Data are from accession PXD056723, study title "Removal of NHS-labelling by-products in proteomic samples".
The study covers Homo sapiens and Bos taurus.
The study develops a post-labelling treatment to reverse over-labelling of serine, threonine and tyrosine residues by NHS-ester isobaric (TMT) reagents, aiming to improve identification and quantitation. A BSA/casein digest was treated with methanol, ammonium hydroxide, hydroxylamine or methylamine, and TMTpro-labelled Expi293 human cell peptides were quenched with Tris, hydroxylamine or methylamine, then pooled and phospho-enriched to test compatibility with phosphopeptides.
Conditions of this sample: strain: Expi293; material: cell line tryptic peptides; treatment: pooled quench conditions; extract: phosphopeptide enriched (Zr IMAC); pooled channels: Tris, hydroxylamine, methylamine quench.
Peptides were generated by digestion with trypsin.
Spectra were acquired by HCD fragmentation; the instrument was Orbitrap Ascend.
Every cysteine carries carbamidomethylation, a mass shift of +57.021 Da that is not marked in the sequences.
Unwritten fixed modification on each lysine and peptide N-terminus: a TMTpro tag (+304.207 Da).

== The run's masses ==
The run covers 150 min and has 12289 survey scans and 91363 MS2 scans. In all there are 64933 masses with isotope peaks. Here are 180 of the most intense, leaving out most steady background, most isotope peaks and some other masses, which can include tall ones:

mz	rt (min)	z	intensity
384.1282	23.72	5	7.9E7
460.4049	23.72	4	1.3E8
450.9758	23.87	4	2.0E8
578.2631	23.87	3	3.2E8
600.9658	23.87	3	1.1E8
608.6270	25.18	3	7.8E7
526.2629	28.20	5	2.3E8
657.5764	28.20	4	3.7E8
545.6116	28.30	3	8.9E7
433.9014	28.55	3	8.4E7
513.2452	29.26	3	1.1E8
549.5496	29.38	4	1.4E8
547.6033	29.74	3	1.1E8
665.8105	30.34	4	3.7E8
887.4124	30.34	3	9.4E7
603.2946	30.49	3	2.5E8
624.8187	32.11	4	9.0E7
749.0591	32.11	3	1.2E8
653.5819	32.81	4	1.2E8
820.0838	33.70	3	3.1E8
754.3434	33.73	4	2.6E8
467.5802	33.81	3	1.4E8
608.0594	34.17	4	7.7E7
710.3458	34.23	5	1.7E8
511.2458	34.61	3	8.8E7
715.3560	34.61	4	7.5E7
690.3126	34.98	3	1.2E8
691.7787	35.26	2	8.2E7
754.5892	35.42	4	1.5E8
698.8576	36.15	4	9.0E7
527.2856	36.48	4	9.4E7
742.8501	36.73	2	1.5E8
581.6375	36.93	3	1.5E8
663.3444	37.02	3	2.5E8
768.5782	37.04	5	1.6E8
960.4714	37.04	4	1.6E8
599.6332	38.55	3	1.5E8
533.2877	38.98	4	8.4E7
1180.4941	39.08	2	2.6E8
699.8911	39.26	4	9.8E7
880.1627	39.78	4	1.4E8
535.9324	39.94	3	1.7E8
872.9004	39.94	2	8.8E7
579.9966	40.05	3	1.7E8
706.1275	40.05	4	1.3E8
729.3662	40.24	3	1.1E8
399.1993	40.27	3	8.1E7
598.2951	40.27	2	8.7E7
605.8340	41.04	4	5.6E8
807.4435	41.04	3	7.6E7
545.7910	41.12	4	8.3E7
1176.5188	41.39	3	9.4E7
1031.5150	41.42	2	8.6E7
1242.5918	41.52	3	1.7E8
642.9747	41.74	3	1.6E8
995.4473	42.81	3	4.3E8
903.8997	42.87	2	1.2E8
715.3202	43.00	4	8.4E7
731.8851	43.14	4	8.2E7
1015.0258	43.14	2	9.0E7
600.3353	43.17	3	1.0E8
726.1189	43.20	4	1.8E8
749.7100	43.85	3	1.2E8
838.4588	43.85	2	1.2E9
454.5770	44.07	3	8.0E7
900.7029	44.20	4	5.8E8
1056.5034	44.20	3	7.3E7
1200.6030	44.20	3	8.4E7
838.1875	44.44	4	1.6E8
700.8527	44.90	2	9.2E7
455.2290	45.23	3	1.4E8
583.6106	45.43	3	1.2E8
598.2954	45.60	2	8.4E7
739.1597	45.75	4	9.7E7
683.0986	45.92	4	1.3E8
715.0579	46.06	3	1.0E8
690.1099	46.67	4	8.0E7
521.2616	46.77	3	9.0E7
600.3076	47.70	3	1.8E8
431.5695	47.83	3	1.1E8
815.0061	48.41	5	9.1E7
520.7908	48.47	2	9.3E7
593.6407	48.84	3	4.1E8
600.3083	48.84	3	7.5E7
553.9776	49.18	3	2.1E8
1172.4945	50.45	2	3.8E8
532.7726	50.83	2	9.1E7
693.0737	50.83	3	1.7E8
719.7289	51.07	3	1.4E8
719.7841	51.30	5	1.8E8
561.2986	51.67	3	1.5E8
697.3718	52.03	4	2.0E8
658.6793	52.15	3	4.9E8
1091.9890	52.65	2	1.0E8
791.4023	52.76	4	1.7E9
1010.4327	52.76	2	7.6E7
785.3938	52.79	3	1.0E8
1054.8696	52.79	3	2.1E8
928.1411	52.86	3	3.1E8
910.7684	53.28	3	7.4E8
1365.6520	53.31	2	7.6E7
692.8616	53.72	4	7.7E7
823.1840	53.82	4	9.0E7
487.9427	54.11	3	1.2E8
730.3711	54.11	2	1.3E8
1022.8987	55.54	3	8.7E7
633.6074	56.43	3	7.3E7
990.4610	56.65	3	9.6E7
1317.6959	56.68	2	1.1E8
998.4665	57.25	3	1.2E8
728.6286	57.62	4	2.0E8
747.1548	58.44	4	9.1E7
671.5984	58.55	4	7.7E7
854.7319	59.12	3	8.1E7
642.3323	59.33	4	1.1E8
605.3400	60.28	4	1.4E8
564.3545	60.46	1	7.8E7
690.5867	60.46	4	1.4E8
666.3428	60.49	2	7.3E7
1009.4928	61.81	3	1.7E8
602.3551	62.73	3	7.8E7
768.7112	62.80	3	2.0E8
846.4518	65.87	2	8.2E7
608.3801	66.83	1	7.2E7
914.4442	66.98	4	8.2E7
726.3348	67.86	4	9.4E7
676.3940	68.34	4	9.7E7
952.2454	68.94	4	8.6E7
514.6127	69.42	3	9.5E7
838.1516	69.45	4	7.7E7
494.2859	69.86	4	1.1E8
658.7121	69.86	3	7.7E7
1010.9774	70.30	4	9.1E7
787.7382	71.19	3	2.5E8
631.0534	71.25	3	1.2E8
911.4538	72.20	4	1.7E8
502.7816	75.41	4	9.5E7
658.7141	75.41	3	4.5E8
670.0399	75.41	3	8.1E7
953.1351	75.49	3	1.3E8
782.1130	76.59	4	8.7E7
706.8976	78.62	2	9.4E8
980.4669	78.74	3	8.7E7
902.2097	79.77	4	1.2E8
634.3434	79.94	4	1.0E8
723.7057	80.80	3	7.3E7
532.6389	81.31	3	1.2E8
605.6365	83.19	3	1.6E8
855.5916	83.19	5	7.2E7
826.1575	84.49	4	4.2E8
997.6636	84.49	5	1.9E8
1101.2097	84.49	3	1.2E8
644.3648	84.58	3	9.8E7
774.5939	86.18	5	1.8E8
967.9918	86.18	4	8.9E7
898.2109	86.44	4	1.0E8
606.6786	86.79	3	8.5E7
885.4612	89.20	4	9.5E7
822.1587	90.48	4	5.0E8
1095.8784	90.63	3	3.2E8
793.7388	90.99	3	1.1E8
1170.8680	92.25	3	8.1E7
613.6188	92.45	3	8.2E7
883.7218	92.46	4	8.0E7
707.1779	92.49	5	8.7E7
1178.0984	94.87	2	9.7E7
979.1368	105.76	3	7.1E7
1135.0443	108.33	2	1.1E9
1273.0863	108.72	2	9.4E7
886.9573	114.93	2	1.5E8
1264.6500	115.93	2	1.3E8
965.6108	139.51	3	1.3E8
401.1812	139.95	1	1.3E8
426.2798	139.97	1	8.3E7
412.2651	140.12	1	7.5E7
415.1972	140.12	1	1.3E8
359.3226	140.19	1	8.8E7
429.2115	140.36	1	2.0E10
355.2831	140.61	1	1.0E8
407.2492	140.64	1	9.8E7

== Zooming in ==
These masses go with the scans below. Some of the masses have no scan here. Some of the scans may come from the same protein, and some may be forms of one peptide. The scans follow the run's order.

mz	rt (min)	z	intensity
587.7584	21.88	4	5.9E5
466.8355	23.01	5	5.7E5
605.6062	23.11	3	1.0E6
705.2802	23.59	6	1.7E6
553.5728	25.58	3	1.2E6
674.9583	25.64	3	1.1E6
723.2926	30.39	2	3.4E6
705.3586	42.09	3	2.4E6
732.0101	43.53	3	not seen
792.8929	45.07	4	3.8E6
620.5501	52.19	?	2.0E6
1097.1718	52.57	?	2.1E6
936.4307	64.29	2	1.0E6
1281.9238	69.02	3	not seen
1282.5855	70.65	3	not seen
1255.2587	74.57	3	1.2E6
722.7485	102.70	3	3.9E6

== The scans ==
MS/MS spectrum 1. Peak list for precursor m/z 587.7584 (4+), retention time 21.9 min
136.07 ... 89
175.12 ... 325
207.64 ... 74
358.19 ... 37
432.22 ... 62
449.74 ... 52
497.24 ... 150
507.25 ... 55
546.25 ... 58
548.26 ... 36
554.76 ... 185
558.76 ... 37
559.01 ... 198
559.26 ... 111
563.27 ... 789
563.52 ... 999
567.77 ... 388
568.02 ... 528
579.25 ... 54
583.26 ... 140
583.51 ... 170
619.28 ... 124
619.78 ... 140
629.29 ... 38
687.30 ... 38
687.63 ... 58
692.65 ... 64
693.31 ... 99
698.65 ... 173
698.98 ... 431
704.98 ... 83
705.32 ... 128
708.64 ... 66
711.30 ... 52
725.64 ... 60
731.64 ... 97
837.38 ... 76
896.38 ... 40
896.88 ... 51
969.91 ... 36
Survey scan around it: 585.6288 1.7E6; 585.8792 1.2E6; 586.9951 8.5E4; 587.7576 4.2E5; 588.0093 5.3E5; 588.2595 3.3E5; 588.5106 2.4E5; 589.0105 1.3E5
ID: HSGSRS(+79.97)DEDRYQNGAER
Assignment confidence: low, 60%
Alternative assignments: HS(+79.97)GSRSDEDRYQNGAER, very low, 20%; HSGS(+79.97)RSDEDRYQNGAER, very low, 15%
Source protein: Pre-mRNA-splicing factor CWC22 homolog (CWC22, Q9HCG8)
Annotation under the best match: 136.07 [immonium Y], 175.12 [y1], 432.22 [y4], 449.74 [b6-H3PO4^2], 497.24 [y8^2], 507.25 [b7-H3PO4^2], 546.25 [y5], 554.76 [y9^2], 563.27 [parent-H3PO4^4], 563.52 [parent-H3PO4^4 isotope], 583.26 [parent-H2O^4], 583.51 [parent-NH3^4], 619.28 [y10^2], 619.78 [y10^2 isotope], 629.29 [b9-H3PO4^2], 711.30 [y12-H3PO4^2], 837.38 [y7]

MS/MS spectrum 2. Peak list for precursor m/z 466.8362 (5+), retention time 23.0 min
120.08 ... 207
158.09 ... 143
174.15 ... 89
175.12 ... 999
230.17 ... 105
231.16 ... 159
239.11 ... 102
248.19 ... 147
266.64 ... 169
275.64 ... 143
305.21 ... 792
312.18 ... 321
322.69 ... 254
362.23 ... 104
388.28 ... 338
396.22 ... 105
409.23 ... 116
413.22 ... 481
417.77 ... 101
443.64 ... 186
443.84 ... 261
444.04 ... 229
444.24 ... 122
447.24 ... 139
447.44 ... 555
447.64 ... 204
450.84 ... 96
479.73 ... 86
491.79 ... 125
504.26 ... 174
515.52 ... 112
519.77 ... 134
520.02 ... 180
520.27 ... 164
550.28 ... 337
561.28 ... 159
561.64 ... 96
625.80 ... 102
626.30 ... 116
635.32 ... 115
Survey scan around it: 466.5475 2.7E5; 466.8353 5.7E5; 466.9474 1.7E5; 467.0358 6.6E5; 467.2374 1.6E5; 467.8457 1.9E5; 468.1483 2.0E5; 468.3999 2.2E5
ID: RNS(+79.97)FSENEKHTHR
Assignment confidence: high, 95%
Source protein: Pre-mRNA-splicing factor CWC22 homolog (CWC22, Q9HCG8)
Annotation: 120.08 [immonium F], 158.09 [y1-NH3], 175.12 [y1], 231.16 [b1^2], 239.11 [int. HT], 266.64 [y4-H2O^2], 275.64 [y4^2], 305.21 [tag ion], 312.18 [y2], 322.69 [b3-H3PO4^2], 396.22 [b4-H3PO4^2], 409.23 [y7^3], 413.22 [y3], 447.24 [parent-H3PO4^5], 479.73 [b5-H2O^2], 491.79 [y5^2], 504.26 [b6-H3PO4^2], 550.28 [y4], 561.28 [b7-H3PO4^2], 625.80 [b8-H3PO4^2], 626.30 [b8-H3PO4^2 isotope]

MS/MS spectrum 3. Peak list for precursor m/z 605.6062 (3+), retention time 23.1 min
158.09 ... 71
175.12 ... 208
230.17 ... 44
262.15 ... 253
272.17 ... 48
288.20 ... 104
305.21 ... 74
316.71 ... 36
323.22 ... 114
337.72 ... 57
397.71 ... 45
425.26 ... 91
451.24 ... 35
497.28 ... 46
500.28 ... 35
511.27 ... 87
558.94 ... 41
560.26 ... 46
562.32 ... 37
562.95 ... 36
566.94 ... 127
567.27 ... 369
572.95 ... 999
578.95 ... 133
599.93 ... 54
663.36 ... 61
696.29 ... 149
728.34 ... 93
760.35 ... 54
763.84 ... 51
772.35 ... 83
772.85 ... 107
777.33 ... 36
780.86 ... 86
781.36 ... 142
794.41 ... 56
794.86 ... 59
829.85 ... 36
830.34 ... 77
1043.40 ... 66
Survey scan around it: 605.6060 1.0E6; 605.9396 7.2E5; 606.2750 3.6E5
ID: RGRS(+79.97)YDSSMESR
Assignment confidence: high, 90%
Source protein: Pre-mRNA-splicing factor CWC22 homolog (CWC22, Q9HCG8)
Annotation: 158.09 [y1-NH3], 175.12 [y1], 262.15 [y2], 305.21 [tag ion], 337.72 [b3^2], 511.27 [b6-H3PO4^2], 560.26 [b6^2], 572.95 [parent-H3PO4^3], 599.93 [parent-NH3^3], 696.29 [y6], 728.34 [b10-H3PO4^2], 777.33 [b10^2], 1043.40 [y9-H3PO4]

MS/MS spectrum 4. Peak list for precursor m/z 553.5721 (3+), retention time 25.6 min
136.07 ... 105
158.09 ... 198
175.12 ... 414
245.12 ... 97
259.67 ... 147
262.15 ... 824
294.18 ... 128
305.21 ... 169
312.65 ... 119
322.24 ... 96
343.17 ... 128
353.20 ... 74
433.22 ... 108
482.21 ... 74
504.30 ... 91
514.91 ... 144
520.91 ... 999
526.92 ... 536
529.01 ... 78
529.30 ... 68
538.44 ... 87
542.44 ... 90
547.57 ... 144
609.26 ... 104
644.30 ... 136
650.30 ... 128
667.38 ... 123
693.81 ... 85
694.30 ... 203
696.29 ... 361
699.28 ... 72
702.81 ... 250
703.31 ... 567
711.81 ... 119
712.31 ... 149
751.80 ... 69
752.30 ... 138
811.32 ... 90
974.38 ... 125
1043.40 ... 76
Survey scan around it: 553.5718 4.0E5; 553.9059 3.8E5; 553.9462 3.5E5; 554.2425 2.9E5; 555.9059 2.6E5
Compared with scan 3, the neutral mass is about 156.10 Da lighter. Recurring here: that scan's y1, y2 and y6. Shifted by that mass, divided by the ion's charge: scan 3's b3^2 to 259.67 (b2^2 here), b6^2 to 482.21 (b5^2 here), b10^2 to 699.28 (b9^2 here).
ID: GRS(+79.97)YDSSMESR
Assignment confidence: very high, 99%
Source protein: Pre-mRNA-splicing factor CWC22 homolog (CWC22, Q9HCG8)
Annotation: 136.07 [immonium Y], 158.09 [y1-NH3], 175.12 [y1], 245.12 [y2-NH3], 259.67 [b2^2], 262.15 [y2], 294.18 [b3-H3PO4^2], 305.21 [tag ion], 343.17 [b3^2], 433.22 [b5-H3PO4^2], 482.21 [b5^2], 520.91 [parent-H3PO4^3], 547.57 [parent-H2O^3], 609.26 [y5], 650.30 [b9-H3PO4^2], 696.29 [y6], 699.28 [b9^2], 811.32 [y7], 974.38 [y8], 1043.40 [y9-H3PO4]

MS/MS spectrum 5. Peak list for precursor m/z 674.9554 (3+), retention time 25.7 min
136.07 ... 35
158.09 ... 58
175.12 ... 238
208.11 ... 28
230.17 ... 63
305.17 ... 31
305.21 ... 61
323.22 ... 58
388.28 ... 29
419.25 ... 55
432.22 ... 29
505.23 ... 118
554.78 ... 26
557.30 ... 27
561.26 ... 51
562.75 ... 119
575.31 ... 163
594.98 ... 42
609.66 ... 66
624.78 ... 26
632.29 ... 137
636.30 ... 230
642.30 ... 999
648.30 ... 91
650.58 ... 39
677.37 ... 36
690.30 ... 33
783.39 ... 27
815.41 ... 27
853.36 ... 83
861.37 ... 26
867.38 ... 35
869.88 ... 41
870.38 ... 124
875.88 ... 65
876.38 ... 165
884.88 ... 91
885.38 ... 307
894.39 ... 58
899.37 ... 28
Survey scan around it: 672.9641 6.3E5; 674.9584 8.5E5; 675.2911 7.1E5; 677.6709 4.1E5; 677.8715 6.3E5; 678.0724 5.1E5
ID: NSS(+79.97)PEDRYEEQER
Assignment confidence: moderate, 75%
Alternative assignments: NS(+79.97)SPEDRYEEQER, very low, 20%
Source protein: Pre-mRNA-splicing factor CWC22 homolog (CWC22, Q9HCG8)
Annotation under the best match: 136.07 [immonium Y], 158.09 [y1-NH3], 175.12 [y1], 305.21 [tag ion], 419.25 [b1], 432.22 [y3], 505.23 [y7^2], 561.26 [y4], 562.75 [y8^2], 575.31 [b3-H3PO4], 642.30 [parent-H3PO4^3], 690.30 [y5], 853.36 [y6], 899.37 [b5]

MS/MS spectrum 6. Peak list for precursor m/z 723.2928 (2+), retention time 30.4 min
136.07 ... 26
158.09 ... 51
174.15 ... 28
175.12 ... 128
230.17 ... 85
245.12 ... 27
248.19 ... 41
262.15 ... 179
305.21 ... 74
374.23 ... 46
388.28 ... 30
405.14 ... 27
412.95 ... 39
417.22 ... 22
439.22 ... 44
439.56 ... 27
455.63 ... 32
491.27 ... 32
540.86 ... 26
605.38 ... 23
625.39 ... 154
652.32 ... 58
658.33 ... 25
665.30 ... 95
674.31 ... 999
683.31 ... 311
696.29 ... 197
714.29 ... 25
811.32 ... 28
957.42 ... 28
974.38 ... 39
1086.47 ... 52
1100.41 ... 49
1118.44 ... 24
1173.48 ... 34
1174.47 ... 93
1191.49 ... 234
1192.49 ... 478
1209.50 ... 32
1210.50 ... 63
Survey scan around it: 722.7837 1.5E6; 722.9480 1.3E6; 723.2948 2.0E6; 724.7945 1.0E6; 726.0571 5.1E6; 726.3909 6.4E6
Relative to scan 4, the neutral mass is about 213.12 Da lighter. Recurring here: scan 4's y1, y2, y6, y7 and y8.
ID: S(+79.97)YDSSMESR
Assignment confidence: very high, 98%
Source protein: Pre-mRNA-splicing factor CWC22 homolog (CWC22, Q9HCG8)
Annotation: 136.07 [immonium Y], 158.09 [y1-NH3], 175.12 [y1], 245.12 [y2-NH3], 262.15 [y2], 305.21 [tag ion], 652.32 [b3-H3PO4], 674.31 [parent-H3PO4^2], 696.29 [y6], 714.29 [parent-H2O^2], 811.32 [y7], 957.42 [b6-H3PO4], 974.38 [y8], 1086.47 [b7-H3PO4]

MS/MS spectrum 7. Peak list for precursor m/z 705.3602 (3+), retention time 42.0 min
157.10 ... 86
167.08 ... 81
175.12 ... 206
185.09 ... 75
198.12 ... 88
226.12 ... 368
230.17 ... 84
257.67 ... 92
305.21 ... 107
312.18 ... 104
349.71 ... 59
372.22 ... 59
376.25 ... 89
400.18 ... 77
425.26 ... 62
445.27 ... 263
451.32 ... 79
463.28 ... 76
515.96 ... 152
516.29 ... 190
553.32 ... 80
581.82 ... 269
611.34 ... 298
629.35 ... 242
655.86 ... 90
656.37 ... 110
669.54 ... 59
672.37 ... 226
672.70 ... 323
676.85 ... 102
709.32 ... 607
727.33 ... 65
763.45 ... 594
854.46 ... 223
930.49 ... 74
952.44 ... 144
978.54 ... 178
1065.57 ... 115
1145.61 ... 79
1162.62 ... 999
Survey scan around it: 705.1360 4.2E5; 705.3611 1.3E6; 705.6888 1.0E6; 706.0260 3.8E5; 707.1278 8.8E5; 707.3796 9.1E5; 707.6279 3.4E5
ID: AS(+79.97)PSPQPSSQPLQIHR
Assignment confidence: moderate, 70%
Alternative assignments: ASPS(+79.97)PQPSSQPLQIHR, very low, 30%
Source protein: Echinoderm microtubule-associated protein-like 4 (EML4, Q9HC35)
Annotation under the best match: 157.10 [int. PS-CO], 167.08 [int. PS-H2O], 175.12 [y1], 185.09 [int. PS], 198.12 [int. PQ-CO], 226.12 [int. PQ], 305.21 [tag ion], 312.18 [y2], 376.25 [b1], 400.18 [int. QPSS], 425.26 [y3], 445.27 [b2-H3PO4], 553.32 [y4], 581.82 [y10^2], 629.35 [b4-H3PO4], 672.70 [parent-H3PO4^3], 709.32 [b4-H2O], 727.33 [b4], 763.45 [y6], 854.46 [b6-H3PO4], 952.44 [b6], 978.54 [y8], 1065.57 [y9], 1162.62 [y10]

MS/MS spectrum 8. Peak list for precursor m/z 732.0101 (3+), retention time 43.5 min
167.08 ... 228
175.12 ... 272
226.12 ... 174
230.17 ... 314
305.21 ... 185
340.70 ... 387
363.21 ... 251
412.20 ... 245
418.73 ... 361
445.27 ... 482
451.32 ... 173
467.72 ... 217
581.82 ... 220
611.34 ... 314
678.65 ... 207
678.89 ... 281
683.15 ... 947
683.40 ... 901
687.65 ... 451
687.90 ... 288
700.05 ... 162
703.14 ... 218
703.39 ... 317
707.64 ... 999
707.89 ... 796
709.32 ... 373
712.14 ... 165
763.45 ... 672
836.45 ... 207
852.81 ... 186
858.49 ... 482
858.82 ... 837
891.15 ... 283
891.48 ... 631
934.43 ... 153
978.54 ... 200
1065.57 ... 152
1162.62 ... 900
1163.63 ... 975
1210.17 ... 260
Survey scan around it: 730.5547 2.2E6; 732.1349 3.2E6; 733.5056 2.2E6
ID: AS(+79.97)PS(+79.97)PQPSSQPLQIHR
Assignment confidence: high, 90%
Source protein: Echinoderm microtubule-associated protein-like 4 (EML4, Q9HC35)
Annotation: 175.12 [y1], 305.21 [tag ion], 445.27 [b2-H3PO4], 581.82 [y10^2], 709.32 [b4-H3PO4], 763.45 [y6], 934.43 [b6-H3PO4], 978.54 [y8], 1065.57 [y9], 1162.62 [y10], 1163.63 [y10 isotope]

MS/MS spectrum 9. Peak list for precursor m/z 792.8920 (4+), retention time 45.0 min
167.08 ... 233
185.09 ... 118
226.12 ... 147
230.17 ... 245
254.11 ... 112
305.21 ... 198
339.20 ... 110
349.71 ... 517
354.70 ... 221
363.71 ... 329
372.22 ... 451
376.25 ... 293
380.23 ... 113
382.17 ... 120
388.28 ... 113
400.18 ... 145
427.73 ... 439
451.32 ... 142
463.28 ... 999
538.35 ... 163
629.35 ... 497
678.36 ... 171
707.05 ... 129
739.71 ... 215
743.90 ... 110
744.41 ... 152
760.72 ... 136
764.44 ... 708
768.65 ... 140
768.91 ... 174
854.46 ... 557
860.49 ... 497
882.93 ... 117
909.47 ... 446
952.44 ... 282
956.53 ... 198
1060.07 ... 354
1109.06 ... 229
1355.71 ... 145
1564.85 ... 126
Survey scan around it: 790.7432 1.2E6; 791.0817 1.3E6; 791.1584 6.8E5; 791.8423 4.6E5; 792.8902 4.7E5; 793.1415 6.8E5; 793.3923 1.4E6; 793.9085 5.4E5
ID: ASPS(+79.97)PQPSSQPLQIHRQT(+79.97)PESK
Assignment confidence: high, 90%
Source protein: Echinoderm microtubule-associated protein-like 4 (EML4, Q9HC35)
Annotation: 167.08 [int. SP-H2O], 185.09 [int. SP], 226.12 [int. PQ], 305.21 [tag ion], 339.20 [int. QPL], 376.25 [b1], 400.18 [int. QPSS], 451.32 [y1], 463.28 [b2], 538.35 [y2], 629.35 [b4-H3PO4], 678.36 [y14^3], 739.71 [y16^3], 764.44 [y4], 854.46 [b6-H3PO4], 860.49 [y12-H3PO4^2], 909.47 [y12^2], 952.44 [b6], 1060.07 [y16-H3PO4^2], 1109.06 [y16^2]

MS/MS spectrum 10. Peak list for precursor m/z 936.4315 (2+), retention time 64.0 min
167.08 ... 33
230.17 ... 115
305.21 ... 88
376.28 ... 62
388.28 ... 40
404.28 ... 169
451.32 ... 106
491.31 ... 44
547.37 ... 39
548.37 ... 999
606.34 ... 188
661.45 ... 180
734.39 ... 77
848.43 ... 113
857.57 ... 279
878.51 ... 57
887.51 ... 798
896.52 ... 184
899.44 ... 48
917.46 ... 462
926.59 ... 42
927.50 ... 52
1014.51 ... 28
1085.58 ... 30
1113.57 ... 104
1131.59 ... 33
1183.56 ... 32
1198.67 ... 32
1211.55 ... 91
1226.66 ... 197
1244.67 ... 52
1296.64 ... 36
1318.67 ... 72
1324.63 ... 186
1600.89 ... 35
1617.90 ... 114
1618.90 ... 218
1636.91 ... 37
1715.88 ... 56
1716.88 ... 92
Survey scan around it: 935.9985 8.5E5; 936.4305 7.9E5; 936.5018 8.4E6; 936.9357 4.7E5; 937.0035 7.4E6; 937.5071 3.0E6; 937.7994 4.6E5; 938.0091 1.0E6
ID: ATLLEDQQDPS(+79.97)PSS
Assignment confidence: low, 45%
Alternative assignments: ATLLEDQQDPSPS(+79.97)S, very low, 15%
Source protein: Echinoderm microtubule-associated protein-like 4 (EML4, Q9HC35), if the peptide is right
Annotation under the best match: 1318.67 [b9]

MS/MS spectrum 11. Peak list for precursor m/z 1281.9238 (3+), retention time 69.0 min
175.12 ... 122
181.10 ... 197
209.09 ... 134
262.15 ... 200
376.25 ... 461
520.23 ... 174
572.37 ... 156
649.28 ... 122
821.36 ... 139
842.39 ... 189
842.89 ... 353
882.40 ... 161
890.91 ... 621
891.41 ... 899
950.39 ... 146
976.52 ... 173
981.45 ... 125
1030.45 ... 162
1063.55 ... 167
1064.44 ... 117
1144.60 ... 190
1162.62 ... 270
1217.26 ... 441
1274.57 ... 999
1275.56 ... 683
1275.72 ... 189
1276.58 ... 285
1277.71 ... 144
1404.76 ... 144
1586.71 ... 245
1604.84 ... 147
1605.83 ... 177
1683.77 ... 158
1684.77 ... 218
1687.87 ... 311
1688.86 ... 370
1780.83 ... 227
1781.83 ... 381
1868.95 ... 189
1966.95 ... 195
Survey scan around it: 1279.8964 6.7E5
ID: APVSSTESVIQSNT(+79.97)PT(+79.97)PPPSQPLNETAEEESR
Assignment confidence: moderate, 75%
Alternative assignments: APVSSTESVIQS(+79.97)NTPT(+79.97)PPPSQPLNETAEEESR, very low, 20%
Source protein: Echinoderm microtubule-associated protein-like 4 (EML4, Q9HC35)
Annotation under the best match: 175.12 [y1], 262.15 [y2], 376.25 [b1], 520.23 [y4], 572.37 [b3], 649.28 [y5], 821.36 [y7], 842.39 [y15^2], 842.89 [y15^2 isotope], 882.40 [y16-NH3^2], 890.91 [y16^2], 891.41 [y16^2 isotope], 950.39 [y8], 976.52 [b7], 1063.55 [b8], 1064.44 [y9], 1144.60 [b9-H2O], 1162.62 [b9], 1274.57 [y11], 1275.72 [b10], 1586.71 [y14], 1604.84 [b13], 1605.83 [b13 isotope], 1683.77 [y15], 1684.77 [y15 isotope], 1687.87 [b14-H3PO4], 1688.86 [b14-H3PO4 isotope], 1780.83 [y16], 1781.83 [y16 isotope]

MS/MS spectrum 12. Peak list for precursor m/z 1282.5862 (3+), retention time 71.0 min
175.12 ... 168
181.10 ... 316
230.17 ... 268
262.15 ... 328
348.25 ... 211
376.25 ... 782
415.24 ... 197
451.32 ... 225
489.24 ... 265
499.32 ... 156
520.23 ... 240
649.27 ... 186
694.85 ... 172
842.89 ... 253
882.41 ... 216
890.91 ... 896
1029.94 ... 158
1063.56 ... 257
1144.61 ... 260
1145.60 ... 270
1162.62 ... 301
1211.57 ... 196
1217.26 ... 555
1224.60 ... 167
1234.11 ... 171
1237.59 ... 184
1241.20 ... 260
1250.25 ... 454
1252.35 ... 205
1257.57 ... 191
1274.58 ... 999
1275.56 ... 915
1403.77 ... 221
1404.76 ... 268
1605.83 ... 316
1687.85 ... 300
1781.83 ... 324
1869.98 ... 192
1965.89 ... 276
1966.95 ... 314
ID: APVSSTESVIQSNT(+79.97)PT(+79.97)PPPSQPLNETAEEESR isolated at M+2
Assignment confidence: low, 60%
Alternative assignments: APVSSTESVIQS(+79.97)NTPT(+79.97)PPPSQPLNETAEEESR isolated at M+2, very low, 25%
Source protein: Echinoderm microtubule-associated protein-like 4 (EML4, Q9HC35)
Annotation under the best match: 175.12 [y1], 262.15 [y2], 348.25 [a1], 376.25 [b1], 520.23 [y4], 649.27 [y5], 882.41 [y16-NH3^2], 890.91 [y16^2], 1029.94 [y18^2], 1063.56 [b8], 1144.61 [b9-H2O], 1145.60 [b9-H2O isotope], 1162.62 [b9], 1274.58 [y11], 1403.77 [b11], 1687.85 [b14-H3PO4]

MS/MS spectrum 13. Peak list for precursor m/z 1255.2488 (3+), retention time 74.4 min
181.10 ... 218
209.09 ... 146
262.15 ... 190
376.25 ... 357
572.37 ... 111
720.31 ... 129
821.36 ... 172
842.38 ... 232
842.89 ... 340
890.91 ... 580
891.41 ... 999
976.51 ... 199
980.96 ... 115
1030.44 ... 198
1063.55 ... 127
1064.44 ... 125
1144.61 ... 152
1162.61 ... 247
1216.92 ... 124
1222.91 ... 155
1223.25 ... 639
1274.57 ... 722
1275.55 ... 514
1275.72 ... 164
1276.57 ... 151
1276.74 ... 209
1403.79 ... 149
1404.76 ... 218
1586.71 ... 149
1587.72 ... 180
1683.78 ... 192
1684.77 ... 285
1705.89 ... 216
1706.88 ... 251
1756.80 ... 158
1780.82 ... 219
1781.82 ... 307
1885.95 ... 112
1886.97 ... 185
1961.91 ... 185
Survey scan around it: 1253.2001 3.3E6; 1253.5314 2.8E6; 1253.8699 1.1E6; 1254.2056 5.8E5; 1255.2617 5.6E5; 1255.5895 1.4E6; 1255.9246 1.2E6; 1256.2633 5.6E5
ID: APVSSTESVIQSNTPT(+79.97)PPPSQPLNETAEEESR
Assignment confidence: high, 95%
Source protein: Echinoderm microtubule-associated protein-like 4 (EML4, Q9HC35)
Annotation: 262.15 [y2], 376.25 [b1], 572.37 [b3], 720.31 [y6], 821.36 [y7], 842.38 [y15^2], 842.89 [y15^2 isotope], 890.91 [y16^2], 891.41 [y16^2 isotope], 976.51 [b7], 980.96 [y18-H3PO4^2], 1063.55 [b8], 1064.44 [y9], 1144.61 [b9-H2O], 1162.61 [b9], 1274.57 [y11], 1586.71 [y14], 1587.72 [y14 isotope], 1683.78 [y15], 1684.77 [y15 isotope], 1705.89 [b14], 1780.82 [y16], 1781.82 [y16 isotope], 1885.95 [b16-H3PO4]

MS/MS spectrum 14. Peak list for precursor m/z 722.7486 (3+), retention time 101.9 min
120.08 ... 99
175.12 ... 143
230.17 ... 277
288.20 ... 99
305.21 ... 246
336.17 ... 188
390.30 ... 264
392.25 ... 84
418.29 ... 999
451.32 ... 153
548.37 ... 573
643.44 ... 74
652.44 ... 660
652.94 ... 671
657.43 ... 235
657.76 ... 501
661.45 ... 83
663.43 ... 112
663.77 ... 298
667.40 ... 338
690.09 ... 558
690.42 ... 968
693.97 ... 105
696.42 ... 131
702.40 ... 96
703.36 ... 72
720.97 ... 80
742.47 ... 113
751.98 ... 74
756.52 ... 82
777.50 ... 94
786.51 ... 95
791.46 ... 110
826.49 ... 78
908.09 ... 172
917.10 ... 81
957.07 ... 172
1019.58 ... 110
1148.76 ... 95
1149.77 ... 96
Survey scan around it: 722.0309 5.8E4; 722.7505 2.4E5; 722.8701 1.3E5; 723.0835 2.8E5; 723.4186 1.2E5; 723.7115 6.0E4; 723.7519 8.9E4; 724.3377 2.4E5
ID: IPS(+79.97)T(+79.97)PKLIPK
Assignment confidence: very high, 99%
Source protein: Echinoderm microtubule-associated protein-like 4 (EML4, Q9HC35)
Annotation: 305.21 [tag ion], 390.30 [a1], 418.29 [b1], 451.32 [y1], 548.37 [y2], 643.44 [y3-H2O], 652.44 [y6^2], 652.94 [y6^2 isotope], 661.45 [y3], 690.09 [parent-H3PO4^3], 690.42 [parent-H3PO4^3 isotope], 693.97 [y7-H3PO4^2], 756.52 [y4-H2O]

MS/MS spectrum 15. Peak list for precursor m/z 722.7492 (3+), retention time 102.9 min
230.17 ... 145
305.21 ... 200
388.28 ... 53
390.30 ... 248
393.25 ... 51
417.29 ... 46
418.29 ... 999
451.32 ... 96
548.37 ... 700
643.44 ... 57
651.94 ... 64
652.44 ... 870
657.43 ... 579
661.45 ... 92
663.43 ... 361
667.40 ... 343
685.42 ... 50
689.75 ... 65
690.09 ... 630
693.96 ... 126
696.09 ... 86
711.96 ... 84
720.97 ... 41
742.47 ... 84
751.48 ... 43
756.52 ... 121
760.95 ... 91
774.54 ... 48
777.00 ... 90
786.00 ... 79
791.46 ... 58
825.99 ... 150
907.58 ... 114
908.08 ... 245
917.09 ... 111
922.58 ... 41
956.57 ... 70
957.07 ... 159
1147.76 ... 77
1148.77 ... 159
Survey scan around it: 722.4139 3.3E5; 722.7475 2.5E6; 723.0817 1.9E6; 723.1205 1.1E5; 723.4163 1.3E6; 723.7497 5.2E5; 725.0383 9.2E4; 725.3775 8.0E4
The same precursor as scan 14. The peaks in common include that scan's b1, y1, y2, y3 and y6^2.
ID: IPS(+79.97)T(+79.97)PKLIPK
Assignment confidence: very high, 99%
Source protein: Echinoderm microtubule-associated protein-like 4 (EML4, Q9HC35)
Annotation: 305.21 [tag ion], 390.30 [a1], 418.29 [b1], 451.32 [y1], 548.37 [y2], 643.44 [y3-H2O], 652.44 [y6^2], 661.45 [y3], 690.09 [parent-H3PO4^3], 693.96 [y7-H3PO4^2], 756.52 [y4-H2O], 760.95 [b8-H3PO4^2], 774.54 [y4], 825.99 [y9-H3PO4^2]

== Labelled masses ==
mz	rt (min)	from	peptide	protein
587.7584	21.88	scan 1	HSGSRS(+79.97)DEDRYQNGAER (site uncertain)	CWC22
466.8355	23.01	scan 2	RNS(+79.97)FSENEKHTHR	CWC22
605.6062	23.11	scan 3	RGRS(+79.97)YDSSMESR	CWC22
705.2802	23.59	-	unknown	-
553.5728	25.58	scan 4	GRS(+79.97)YDSSMESR	CWC22
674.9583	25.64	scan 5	NSS(+79.97)PEDRYEEQER (site uncertain)	CWC22
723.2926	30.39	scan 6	S(+79.97)YDSSMESR	CWC22
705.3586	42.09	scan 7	AS(+79.97)PSPQPSSQPLQIHR (site uncertain)	EML4
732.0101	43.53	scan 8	AS(+79.97)PS(+79.97)PQPSSQPLQIHR	EML4
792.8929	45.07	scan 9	ASPS(+79.97)PQPSSQPLQIHRQT(+79.97)PESK	EML4
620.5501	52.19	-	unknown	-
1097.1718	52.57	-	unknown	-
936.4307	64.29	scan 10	ATLLEDQQDPS(+79.97)PSS (only a guess)	EML4, if the peptide is right
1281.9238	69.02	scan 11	APVSSTESVIQSNT(+79.97)PT(+79.97)PPPSQPLNETAEEESR (site uncertain)	EML4
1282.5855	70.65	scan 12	APVSSTESVIQSNT(+79.97)PT(+79.97)PPPSQPLNETAEEESR isolated at M+2 (site uncertain)	EML4
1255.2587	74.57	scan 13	APVSSTESVIQSNTPT(+79.97)PPPSQPLNETAEEESR	EML4
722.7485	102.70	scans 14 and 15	IPS(+79.97)T(+79.97)PKLIPK	EML4

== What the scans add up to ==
- Scans 1, 2, 3, 4, 5 and 6: 6 peptides of Pre-mRNA-splicing factor CWC22 homolog (CWC22, Q9HCG8). These scans cover residues 26-38, 58-69, 827-839 and 861-877 of its 908 residues.
- Scans 7, 8, 9, 11, 12, 13, 14 and 15: 4 peptides of Echinoderm microtubule-associated protein-like 4 (EML4, Q9HC35). These scans cover residues 143-164, 198-207 and 884-915 of its 981 residues. Scan 10 may belong here too.